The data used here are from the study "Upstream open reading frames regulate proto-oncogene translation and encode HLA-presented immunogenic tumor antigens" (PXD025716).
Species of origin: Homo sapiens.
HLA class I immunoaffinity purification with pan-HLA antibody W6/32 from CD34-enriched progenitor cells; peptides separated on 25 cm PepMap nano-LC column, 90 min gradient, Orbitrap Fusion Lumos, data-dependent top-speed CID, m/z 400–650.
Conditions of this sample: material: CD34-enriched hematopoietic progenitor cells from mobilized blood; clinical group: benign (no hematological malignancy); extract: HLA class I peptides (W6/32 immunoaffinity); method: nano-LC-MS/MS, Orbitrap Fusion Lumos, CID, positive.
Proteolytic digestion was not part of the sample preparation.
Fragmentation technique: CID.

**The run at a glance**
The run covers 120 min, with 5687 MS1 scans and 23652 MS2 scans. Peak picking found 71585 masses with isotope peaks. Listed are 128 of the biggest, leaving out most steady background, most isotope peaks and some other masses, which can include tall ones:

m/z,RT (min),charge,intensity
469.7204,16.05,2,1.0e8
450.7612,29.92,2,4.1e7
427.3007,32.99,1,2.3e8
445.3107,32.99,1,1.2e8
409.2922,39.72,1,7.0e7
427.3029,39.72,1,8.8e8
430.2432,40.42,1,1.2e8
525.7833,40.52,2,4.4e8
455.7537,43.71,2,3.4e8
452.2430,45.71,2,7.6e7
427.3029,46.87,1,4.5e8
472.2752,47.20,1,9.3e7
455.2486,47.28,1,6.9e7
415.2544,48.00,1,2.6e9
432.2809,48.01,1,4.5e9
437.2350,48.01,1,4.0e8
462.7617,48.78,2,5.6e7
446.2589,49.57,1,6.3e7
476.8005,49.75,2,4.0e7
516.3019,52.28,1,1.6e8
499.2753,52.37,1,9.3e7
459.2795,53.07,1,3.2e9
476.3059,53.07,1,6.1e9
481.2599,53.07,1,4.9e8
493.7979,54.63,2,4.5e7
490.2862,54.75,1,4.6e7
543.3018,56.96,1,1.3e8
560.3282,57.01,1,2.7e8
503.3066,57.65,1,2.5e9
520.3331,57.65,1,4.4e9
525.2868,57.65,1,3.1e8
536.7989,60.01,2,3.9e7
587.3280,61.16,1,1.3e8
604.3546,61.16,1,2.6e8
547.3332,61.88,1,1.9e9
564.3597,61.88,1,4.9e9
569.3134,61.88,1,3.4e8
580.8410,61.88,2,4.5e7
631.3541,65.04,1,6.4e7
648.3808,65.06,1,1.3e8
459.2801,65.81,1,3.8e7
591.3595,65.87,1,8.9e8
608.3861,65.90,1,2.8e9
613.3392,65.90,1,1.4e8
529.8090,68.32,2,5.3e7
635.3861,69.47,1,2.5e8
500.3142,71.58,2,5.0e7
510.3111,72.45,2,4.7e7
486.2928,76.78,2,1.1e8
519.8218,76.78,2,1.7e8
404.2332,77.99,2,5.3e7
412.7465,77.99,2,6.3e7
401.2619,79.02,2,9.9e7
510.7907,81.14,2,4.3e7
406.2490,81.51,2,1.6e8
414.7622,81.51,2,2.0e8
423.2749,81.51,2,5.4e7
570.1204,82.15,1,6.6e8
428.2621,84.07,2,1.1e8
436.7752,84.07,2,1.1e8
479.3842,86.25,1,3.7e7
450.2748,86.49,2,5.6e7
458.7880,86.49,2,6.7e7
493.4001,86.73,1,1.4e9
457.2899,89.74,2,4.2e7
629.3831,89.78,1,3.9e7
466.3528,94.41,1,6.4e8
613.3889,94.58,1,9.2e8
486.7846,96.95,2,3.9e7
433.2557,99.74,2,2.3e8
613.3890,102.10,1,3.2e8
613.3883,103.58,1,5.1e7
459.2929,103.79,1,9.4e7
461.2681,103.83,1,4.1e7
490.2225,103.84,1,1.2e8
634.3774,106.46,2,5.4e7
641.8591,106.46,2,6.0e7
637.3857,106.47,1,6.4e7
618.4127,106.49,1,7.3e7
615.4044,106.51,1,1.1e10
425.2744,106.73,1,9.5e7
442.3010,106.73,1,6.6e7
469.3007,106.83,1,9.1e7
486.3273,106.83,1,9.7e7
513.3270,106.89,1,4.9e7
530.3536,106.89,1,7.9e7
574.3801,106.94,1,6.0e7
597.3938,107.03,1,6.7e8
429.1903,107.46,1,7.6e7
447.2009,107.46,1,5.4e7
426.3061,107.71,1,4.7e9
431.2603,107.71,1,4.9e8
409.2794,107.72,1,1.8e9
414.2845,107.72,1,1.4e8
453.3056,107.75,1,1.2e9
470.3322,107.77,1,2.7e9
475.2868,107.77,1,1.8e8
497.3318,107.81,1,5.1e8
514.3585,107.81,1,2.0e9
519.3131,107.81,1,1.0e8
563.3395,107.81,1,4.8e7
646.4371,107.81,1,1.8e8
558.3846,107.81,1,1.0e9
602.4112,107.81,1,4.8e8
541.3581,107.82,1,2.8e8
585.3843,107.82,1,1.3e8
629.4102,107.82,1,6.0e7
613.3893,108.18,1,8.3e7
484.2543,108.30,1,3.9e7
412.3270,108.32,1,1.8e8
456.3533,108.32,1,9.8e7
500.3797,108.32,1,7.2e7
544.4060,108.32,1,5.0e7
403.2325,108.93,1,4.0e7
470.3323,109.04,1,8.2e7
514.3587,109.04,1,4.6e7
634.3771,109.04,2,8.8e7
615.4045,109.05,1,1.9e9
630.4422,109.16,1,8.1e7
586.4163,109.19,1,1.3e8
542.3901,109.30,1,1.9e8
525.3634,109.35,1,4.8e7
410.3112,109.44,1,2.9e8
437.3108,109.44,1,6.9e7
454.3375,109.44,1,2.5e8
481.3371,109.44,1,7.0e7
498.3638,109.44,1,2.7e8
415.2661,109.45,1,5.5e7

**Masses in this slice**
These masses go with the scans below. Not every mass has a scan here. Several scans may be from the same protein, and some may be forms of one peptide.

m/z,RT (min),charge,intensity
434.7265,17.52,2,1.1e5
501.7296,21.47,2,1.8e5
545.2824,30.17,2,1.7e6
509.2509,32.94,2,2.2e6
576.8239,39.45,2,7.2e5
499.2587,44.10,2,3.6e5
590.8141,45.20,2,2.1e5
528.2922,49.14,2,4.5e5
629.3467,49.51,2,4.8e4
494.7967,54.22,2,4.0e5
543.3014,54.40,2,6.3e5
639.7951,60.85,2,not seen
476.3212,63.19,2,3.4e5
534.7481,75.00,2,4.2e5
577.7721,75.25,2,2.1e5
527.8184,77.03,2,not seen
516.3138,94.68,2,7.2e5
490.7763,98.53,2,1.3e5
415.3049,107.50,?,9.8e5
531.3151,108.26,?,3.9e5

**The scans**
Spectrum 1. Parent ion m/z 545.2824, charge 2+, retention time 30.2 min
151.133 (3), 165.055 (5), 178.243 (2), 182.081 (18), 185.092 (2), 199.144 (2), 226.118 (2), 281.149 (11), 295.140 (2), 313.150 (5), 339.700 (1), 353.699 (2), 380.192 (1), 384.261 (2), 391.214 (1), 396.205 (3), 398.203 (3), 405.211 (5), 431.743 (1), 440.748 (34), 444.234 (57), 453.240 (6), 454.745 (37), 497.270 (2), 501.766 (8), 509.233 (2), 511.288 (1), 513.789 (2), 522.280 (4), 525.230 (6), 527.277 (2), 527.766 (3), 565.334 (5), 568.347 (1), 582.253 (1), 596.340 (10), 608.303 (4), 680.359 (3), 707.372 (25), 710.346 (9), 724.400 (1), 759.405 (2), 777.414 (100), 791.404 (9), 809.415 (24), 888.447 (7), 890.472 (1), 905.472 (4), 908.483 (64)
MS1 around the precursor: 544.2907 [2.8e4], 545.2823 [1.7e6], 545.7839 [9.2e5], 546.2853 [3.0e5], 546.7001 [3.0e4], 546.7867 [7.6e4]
Ranked matches:
1. SPQPDGKVVY [0.99]
Protein: tRNA-splicing endonuclease subunit Sen34 (TSEN34, Q9BSV6)
Marked peaks:
777.41: y7
908.48: b9
444.23: y8-H2O^2
454.75: b9^2
809.42: b8
182.08: y1
281.15: y2
596.34: internal PDGKVV
791.40: b8-H2O
710.35: b7
501.77: y9^2
888.45: y8-NH3
525.23: b5
453.24: y8^2
565.33: y5
405.21: b8^2
313.15: b3
905.47: y8
396.21: b8-H2O^2
680.36: y6
398.20: internal PDGK
759.41: y7-H2O
226.12: internal PQ
497.27: internal PDGKV
185.09: b2
384.26: internal GKVV
295.14: b3-H2O
199.14: internal VV
582.25: b6
890.47: b9-H2O

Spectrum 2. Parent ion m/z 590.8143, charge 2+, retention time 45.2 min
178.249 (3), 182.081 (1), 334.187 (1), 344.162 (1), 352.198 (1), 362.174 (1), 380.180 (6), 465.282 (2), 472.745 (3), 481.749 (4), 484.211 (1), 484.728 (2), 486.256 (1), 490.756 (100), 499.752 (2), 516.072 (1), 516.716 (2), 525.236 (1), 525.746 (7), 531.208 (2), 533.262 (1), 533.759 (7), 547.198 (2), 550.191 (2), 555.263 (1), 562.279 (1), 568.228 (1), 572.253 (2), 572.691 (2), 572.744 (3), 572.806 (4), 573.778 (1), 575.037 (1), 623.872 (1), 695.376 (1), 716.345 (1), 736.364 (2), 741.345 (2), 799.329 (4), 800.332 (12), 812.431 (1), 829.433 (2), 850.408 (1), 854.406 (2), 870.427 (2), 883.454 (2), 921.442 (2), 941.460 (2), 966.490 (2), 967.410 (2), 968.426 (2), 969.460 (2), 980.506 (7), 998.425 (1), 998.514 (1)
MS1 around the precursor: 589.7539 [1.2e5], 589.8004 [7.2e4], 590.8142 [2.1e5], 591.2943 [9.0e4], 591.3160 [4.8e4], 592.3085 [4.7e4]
Ranked matches:
1. SLPSTTEIHPV [0.99]
Protein: Nuclear apoptosis-inducing factor 1 (NAIF1, Q69YI7)
Marked peaks:
490.76: y9^2
980.51: y9
481.75: y9-H2O^2
829.43: b8
966.49: b9
465.28: y4
883.45: y8
695.38: y6
352.20: y3
716.35: b7
486.26: b5
334.19: y3-H2O

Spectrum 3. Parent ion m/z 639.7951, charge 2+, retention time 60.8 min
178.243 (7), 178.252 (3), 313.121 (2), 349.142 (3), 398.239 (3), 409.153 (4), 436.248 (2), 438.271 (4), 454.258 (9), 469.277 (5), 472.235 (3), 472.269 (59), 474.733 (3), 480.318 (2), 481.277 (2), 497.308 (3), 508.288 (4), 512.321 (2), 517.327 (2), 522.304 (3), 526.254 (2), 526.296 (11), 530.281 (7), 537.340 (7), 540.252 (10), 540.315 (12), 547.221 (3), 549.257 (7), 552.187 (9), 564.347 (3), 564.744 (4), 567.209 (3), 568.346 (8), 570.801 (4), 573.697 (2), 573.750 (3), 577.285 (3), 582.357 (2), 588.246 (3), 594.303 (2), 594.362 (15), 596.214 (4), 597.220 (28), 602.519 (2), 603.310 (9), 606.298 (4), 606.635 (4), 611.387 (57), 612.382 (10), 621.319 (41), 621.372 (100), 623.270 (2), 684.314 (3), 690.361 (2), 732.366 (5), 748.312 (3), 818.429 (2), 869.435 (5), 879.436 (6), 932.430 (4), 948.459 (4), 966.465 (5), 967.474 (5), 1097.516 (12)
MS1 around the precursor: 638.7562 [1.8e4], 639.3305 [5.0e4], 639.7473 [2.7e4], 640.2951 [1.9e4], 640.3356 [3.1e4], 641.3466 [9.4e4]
Ranked matches:
1. HPPTGLEFSMY [0.90]
Protein: Cleavage and polyadenylation specificity factor subunit 1 (CPSF1, Q10570)
Marked peaks:
1097.52: b10
540.25: b10-H2O^2
549.26: b10^2
879.44: b8
732.37: b7
967.47: b9 iso1
966.47: b9
948.46: b9-H2O
474.73: b9-H2O^2
547.22: y4
472.24: b5-H2O
313.12: y2

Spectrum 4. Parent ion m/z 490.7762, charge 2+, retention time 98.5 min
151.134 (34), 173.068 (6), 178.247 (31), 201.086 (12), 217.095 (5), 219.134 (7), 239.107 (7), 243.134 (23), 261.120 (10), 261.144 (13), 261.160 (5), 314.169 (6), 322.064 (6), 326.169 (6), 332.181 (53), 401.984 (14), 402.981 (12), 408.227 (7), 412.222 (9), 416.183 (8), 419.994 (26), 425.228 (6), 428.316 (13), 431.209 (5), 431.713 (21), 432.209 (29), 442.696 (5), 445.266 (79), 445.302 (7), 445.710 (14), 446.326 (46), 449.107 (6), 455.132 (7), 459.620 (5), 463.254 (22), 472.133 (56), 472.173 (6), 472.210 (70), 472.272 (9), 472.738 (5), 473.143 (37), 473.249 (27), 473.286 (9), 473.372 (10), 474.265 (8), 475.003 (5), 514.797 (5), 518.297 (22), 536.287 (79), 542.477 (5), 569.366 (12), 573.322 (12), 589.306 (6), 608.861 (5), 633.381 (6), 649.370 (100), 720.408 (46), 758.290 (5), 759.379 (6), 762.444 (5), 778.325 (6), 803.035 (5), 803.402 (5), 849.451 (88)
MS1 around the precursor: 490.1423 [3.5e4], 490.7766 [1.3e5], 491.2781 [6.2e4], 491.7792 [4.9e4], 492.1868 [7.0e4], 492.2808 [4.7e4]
Ranked matches:
1. FLFGALAEL [0.99]
Protein: MORC family CW-type zinc finger protein 1 (MORC1, Q86VD1) (or a close relative)
Marked peaks:
649.37: b6
849.45: b8
445.27: y4
536.29: b5
332.18: y3
720.41: b7
243.13: y2-H2O
261.14: y2
201.09: internal AE
573.32: y6
408.23: b3
314.17: y3-H2O
261.16: b2

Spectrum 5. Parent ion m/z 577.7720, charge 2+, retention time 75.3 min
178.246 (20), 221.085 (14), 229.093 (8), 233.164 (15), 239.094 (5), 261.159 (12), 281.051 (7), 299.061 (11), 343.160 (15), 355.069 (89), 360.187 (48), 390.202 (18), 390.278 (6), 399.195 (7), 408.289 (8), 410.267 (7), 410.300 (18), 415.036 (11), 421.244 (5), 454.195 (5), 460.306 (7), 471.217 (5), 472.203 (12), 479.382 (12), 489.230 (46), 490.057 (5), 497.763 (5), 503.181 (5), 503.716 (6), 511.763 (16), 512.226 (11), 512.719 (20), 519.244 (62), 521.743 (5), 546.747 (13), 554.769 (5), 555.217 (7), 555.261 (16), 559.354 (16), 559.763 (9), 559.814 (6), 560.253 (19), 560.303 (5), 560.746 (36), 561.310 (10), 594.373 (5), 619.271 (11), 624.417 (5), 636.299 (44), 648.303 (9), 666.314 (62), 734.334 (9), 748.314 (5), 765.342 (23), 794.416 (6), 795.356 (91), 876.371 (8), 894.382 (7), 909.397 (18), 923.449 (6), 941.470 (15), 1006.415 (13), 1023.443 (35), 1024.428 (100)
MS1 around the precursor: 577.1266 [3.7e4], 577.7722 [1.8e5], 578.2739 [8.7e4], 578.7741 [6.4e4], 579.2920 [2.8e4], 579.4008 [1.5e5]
Ranked matches:
1. FLEEFENNL [0.99]
Protein: Rap guanine nucleotide exchange factor 2 (RAPGEF2, Q9Y4G8)
Marked peaks:
795.36: b6
666.31: b5
519.24: b4
360.19: y3
489.23: y4
636.30: y5
1023.44: b8
765.34: y6
909.40: b7
390.20: b3
233.16: a2
343.16: y3-NH3
1006.42: b8-NH3
261.16: b2
472.20: y4-NH3
619.27: y5-NH3
648.30: b5-H2O
876.37: y7-H2O
229.09: internal NN
894.38: y7
471.22: y4-H2O
748.31: y6-NH3

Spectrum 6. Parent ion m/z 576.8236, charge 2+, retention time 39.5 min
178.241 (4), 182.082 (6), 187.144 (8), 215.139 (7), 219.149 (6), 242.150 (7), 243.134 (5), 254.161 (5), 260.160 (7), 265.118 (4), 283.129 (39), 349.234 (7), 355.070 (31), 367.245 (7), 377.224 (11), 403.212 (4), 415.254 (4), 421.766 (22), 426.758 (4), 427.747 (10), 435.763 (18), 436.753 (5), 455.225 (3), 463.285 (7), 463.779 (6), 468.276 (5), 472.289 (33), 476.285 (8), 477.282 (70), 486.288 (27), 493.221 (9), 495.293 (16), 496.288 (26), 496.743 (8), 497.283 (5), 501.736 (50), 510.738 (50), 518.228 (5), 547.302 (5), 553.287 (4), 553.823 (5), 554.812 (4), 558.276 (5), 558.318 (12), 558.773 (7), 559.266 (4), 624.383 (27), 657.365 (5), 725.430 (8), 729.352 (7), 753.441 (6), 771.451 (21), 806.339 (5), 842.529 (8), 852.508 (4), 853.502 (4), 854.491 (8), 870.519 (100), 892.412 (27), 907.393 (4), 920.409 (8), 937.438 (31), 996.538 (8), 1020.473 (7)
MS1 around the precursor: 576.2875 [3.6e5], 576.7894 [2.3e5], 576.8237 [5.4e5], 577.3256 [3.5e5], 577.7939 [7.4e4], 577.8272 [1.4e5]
Ranked matches:
1. RPLEKFVTY [0.99]
Protein: Ral-GDS-related protein (RGL4, Q8IZJ4)
Marked peaks:
870.52: b7
477.28: b8-H2O^2
283.13: y2
624.38: b5
486.29: b8^2
496.29: b4
771.45: b6
435.76: b7^2
377.22: b6-H2O^2
476.29: internal KFVT
842.53: a7
996.54: y8
367.25: b3
349.23: b3-H2O
182.08: y1
753.44: b6-H2O
243.13: internal LE
254.16: b2
657.37: y5
265.12: y2-H2O
426.76: b7-H2O^2
852.51: b7-H2O
Apparently also in the isolation window: TLNDREYQL, charge 2, m/z 576.29; its peaks: b2 215.14, y2 260.16, b6 729.35, b7 892.41, y7 937.44, b8 1020.47

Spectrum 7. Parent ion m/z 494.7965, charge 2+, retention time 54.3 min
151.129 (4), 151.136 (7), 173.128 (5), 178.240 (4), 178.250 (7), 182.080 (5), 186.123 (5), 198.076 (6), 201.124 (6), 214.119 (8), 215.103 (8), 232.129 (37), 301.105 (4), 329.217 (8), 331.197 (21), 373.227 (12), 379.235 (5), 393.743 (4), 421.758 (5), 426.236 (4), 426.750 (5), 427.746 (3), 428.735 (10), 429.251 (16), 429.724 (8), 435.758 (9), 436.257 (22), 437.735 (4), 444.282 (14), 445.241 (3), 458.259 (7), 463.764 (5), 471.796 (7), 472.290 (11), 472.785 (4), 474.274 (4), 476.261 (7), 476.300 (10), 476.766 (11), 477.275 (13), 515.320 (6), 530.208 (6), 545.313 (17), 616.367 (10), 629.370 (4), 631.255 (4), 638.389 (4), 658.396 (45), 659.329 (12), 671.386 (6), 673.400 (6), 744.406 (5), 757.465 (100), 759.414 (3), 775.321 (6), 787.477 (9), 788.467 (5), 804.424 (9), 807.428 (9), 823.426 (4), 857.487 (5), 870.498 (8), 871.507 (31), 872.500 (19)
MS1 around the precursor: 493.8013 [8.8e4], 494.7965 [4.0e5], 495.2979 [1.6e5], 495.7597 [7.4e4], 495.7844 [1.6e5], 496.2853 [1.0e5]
Ranked matches:
1. KLMTALVNV [0.99]
Protein: Cohesin subunit SA-2 (STAG2, Q8N3U4) (or a close relative)
Marked peaks:
757.47: b7
658.40: b6
232.13: y2
871.51: b8
436.26: b8^2
331.20: y3
545.31: b5
444.28: y4
373.23: b3
616.37: y6
215.10: y2-NH3
214.12: y2-H2O
515.32: y5
379.24: b7^2
474.27: b4
427.75: b8-NH3^2

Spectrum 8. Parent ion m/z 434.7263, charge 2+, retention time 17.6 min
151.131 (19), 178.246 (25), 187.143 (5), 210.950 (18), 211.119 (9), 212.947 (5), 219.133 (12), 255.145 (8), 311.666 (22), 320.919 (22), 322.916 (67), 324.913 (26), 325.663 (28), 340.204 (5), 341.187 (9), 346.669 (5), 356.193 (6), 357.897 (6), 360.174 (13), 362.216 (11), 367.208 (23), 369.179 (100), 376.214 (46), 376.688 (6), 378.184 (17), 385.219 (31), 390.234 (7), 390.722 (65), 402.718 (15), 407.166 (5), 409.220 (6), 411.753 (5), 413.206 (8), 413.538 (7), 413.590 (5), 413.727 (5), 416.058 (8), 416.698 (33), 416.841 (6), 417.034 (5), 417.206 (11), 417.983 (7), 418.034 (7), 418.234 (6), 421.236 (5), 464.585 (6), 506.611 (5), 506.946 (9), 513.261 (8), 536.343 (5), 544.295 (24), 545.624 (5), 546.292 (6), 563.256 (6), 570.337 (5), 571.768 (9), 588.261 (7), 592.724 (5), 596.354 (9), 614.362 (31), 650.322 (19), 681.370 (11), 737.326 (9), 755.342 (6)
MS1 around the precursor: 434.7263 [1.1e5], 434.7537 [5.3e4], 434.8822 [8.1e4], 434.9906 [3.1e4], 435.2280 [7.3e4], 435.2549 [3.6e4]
Ranked matches:
1. ARMPGHSL [0.80]
2. anything else [0.20]
Protein: Protein DEPP1 (DEPP1, Q9NTK1), if the peptide is right
Marked peaks:
369.18: b7^2
325.66: b6^2
650.32: b6
360.17: b7-H2O^2
219.13: y2
211.12: b2-NH3
513.26: b5
356.19: y3

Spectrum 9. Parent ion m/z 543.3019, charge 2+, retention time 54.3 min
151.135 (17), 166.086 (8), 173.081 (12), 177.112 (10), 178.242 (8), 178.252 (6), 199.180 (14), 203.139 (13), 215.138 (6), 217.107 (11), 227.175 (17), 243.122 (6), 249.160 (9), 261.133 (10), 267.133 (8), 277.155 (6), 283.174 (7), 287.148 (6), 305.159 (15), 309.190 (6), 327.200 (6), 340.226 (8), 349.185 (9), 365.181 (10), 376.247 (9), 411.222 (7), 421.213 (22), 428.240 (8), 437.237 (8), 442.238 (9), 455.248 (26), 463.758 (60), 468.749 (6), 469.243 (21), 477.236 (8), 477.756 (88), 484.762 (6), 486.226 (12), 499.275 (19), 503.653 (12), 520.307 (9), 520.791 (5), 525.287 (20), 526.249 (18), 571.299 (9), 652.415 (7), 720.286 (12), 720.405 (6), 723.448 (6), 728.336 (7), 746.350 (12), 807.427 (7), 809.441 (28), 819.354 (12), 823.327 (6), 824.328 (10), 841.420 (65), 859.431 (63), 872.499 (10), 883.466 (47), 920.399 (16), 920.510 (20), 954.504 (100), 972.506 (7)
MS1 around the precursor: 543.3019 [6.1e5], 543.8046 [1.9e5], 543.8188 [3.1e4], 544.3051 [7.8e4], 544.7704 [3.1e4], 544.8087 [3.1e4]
Ranked matches:
1. ILLEHNYAL [0.99]
Protein: Histone-lysine N-methyltransferase SETD1A (SETD1A, O15047)
Marked peaks:
954.50: b8
477.76: b8^2
841.42: y7-H2O
859.43: y7
883.47: b7
421.21: y7-H2O^2
469.24: b8-NH3^2
227.18: b2
199.18: a2
203.14: y2
746.35: y6
442.24: b7^2
972.51: y8
728.34: y6-H2O
468.75: b8-H2O^2
720.41: b6

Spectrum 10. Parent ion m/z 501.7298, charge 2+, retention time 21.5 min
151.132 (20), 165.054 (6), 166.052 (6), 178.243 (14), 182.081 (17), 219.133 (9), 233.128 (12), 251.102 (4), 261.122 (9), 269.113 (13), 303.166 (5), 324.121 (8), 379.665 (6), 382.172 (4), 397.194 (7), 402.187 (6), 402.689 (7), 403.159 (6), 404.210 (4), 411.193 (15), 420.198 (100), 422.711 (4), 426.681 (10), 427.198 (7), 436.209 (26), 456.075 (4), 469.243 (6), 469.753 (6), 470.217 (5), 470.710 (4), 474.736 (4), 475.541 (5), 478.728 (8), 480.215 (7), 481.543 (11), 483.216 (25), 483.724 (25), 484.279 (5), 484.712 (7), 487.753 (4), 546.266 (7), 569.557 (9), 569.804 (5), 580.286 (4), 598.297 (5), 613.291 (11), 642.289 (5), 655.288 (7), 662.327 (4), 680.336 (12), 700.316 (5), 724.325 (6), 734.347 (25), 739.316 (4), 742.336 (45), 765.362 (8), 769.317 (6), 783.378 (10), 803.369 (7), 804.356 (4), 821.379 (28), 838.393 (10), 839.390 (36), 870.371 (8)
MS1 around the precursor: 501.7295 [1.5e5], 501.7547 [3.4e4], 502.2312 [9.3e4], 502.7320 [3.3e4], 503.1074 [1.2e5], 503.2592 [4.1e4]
Ranked matches:
1. YPERSTSY [0.99]
Protein: Serine/arginine-rich splicing factor 9 (SRSF9, Q13242)
Marked peaks:
420.20: y7^2
742.34: y6
839.39: y7
821.38: b7
734.35: b6
182.08: y1
411.19: b7^2
269.11: y2
233.13: a2
613.29: y5
261.12: b2
803.37: b7-H2O
546.27: b4
402.69: b7-H2O^2 iso1
402.19: b7-H2O^2
724.33: y6-H2O
251.10: y2-H2O
804.36: b7-NH3

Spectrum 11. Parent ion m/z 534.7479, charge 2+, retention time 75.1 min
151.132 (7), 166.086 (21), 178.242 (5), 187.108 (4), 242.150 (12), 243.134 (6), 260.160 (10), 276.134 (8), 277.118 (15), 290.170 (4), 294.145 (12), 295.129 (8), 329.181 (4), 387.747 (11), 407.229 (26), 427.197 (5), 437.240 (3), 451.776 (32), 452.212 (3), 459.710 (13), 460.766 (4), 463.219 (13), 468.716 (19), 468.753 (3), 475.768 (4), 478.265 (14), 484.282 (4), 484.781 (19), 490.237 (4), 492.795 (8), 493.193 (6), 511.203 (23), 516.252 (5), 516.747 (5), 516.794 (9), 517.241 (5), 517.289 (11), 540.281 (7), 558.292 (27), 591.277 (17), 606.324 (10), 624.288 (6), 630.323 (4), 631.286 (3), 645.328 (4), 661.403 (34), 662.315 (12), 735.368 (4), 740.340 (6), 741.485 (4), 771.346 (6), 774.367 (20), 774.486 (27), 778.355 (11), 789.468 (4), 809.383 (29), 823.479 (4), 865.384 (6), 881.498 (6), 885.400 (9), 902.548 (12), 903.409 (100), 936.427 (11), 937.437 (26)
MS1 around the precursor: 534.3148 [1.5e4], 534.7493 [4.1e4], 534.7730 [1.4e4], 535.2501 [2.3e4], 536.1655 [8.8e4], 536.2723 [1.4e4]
Ranked matches:
1. EPAFLSEEF [0.99]
Protein: Cleavage and polyadenylation specificity factor subunit 1 (CPSF1, Q10570)
Marked peaks:
903.41: b8
558.29: b5
511.20: y4
166.09: y1
774.37: b7
277.12: y2-H2O
885.40: b8-H2O
295.13: y2
540.28: b5-H2O
624.29: y5
493.19: y4-H2O
427.20: b4-H2O
645.33: b6
Apparently also in the isolation window: GLYEQAFQL, charge 2, m/z 534.77; its peaks: y2 260.16, y3 407.23, b4 463.22, y4 478.27, b5 591.28, y5 606.32, b6 662.32, y6 735.37, b7 809.38, b8 937.44

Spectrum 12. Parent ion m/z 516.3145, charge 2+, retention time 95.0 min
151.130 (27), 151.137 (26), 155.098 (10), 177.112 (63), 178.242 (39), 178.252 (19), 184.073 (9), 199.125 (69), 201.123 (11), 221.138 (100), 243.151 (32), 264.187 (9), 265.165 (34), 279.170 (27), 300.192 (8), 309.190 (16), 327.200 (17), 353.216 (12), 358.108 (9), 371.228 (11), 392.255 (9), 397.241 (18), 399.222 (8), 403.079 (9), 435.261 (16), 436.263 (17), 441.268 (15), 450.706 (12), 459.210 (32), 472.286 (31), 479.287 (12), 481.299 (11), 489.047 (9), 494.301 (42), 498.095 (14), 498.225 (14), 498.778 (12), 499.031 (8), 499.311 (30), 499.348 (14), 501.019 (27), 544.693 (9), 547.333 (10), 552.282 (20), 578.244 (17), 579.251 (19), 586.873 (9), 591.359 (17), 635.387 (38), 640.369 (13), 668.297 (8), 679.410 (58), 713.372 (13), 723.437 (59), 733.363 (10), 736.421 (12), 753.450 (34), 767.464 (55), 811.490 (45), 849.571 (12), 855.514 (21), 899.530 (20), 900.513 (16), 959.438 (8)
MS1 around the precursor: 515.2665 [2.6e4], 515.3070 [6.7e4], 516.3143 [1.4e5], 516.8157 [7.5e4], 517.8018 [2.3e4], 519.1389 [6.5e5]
Ranked matches: none found

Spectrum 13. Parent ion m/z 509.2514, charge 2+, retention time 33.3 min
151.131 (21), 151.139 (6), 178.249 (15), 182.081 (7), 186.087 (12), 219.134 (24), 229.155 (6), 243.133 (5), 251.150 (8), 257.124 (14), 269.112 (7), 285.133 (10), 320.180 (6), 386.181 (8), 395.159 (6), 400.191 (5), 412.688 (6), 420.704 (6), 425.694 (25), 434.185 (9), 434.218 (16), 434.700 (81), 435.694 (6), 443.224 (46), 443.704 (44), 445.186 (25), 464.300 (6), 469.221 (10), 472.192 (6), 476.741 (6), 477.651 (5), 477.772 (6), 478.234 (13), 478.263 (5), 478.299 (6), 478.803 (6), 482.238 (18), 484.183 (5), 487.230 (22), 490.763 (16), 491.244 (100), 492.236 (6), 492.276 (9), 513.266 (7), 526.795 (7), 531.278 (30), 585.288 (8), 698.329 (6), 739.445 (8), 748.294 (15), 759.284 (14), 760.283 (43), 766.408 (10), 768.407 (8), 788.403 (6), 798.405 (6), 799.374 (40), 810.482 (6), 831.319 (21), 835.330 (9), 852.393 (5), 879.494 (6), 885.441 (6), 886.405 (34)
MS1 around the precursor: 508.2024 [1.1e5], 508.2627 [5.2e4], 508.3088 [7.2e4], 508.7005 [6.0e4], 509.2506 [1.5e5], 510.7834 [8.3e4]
Ranked matches:
1. FHTTPNTSL [0.99]
Protein: Mitotic checkpoint serine/threonine-protein kinase BUB1 (BUB1, O43683)
Marked peaks:
434.70: b8-H2O^2
443.70: b8^2
799.37: b7
886.41: b8
531.28: y5
219.13: y2
487.23: b4
434.22: y4
285.13: b2
469.22: b4-H2O
386.18: b3
513.27: y5-H2O
320.18: y3
698.33: b6
400.19: b7^2

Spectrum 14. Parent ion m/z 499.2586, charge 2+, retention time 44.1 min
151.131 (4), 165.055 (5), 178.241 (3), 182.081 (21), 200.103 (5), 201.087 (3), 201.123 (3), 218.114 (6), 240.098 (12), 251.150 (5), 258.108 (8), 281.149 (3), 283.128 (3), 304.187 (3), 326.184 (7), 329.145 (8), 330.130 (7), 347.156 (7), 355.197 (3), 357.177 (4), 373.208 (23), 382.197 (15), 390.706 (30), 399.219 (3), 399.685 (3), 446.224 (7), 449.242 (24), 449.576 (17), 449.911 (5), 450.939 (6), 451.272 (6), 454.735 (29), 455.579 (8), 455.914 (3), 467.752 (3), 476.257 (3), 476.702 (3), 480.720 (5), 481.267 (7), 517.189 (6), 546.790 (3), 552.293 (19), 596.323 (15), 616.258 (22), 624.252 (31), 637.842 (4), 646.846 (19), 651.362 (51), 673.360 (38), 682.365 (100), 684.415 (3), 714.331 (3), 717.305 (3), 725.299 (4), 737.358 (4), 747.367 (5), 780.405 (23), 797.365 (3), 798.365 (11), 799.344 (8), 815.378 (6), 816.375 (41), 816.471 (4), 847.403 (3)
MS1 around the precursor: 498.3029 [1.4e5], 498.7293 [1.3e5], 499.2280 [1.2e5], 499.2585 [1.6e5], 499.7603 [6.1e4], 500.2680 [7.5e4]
Ranked matches:
1. HLPGFVEQA [0.99]
Protein: Peroxiredoxin-5, mitochondrial (PRDX5, P30044)
Marked peaks:
651.36: b6
390.71: b7^2
454.74: b8^2
780.41: b7
552.29: b5
329.15: y3-H2O
446.22: y4
347.16: y3
326.18: b6^2
330.13: y3-NH3
218.11: y2
747.37: y7
251.15: b2
200.10: y2-H2O
357.18: internal VEQ
201.09: y2-NH3
Apparently also in the isolation window: SALTPDETY, charge 2, m/z 498.73; its peaks: y1 182.08, y2 283.13, b4 373.21, y5 624.25, b7 714.33, y6 725.30, b8 815.38

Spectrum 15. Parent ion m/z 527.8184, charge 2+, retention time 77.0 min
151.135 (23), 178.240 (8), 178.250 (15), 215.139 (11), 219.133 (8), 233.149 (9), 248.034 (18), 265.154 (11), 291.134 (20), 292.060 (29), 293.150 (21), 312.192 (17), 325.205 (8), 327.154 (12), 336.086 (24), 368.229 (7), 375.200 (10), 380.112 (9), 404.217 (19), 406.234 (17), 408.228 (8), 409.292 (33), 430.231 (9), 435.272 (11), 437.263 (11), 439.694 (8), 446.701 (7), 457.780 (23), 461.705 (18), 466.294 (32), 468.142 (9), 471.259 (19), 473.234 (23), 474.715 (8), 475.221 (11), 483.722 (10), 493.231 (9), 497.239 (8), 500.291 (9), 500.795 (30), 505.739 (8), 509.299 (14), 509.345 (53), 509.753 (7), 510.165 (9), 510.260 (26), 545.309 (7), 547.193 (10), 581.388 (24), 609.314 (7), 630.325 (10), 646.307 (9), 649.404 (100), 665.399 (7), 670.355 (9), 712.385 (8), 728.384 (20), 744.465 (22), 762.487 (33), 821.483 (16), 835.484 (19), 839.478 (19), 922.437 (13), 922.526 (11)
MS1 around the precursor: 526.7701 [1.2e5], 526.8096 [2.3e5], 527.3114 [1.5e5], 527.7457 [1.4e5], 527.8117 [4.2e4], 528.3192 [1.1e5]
Ranked matches:
1. YLLRTLLY [0.90]
Protein: Transmembrane protein 102 (TMEM102, Q8N9M5)
Marked peaks:
509.30: y4
665.40: y5

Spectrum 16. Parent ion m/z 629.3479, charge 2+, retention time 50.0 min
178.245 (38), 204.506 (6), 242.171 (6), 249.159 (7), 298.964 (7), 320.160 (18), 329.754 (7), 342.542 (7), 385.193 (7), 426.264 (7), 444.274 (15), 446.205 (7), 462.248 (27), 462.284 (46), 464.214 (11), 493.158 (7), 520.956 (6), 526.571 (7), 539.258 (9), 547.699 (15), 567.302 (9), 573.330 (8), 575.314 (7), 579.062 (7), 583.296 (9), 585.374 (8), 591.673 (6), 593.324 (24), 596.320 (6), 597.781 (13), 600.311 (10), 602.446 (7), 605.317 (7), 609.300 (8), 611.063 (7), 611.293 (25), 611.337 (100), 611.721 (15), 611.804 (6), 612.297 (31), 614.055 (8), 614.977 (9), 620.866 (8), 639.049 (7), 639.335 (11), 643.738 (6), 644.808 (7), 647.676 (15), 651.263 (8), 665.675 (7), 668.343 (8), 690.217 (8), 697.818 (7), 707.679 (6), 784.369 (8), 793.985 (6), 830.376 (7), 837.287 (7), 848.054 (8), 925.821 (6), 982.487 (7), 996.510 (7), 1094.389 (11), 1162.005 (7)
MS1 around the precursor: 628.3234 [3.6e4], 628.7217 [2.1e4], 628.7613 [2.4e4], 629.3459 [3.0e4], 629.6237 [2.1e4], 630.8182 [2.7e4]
Ranked matches: none found

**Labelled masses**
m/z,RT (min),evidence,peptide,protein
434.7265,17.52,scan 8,ARMPGHSL (uncertain),"DEPP1, if the peptide is right"
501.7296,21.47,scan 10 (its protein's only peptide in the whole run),YPERSTSY,SRSF9 (rests on one peptide)
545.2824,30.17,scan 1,SPQPDGKVVY,TSEN34
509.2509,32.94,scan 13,FHTTPNTSL,BUB1
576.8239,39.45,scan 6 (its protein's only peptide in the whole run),RPLEKFVTY,RGL4 (rests on one peptide)
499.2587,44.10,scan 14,HLPGFVEQA,PRDX5
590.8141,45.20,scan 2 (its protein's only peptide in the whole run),SLPSTTEIHPV,NAIF1 (rests on one peptide)
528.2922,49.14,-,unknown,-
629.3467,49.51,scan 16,unknown,-
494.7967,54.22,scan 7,KLMTALVNV,STAG2 (or a close relative)
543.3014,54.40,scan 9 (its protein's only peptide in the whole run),ILLEHNYAL,SETD1A (rests on one peptide)
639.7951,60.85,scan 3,HPPTGLEFSMY,CPSF1
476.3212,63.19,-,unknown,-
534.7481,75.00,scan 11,EPAFLSEEF,CPSF1
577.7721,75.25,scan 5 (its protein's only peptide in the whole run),FLEEFENNL,RAPGEF2 (rests on one peptide)
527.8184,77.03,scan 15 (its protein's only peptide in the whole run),YLLRTLLY,TMEM102 (rests on one peptide)
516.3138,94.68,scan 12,unknown,-
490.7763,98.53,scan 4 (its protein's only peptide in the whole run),FLFGALAEL,MORC1 (or a close relative) (rests on one peptide)
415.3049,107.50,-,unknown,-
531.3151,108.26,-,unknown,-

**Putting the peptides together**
- Scans 3 and 11: 2 peptides of Cleavage and polyadenylation specificity factor subunit 1 (CPSF1, Q10570). These scans cover residues 9-19 and 482-490 of its 1443 residues.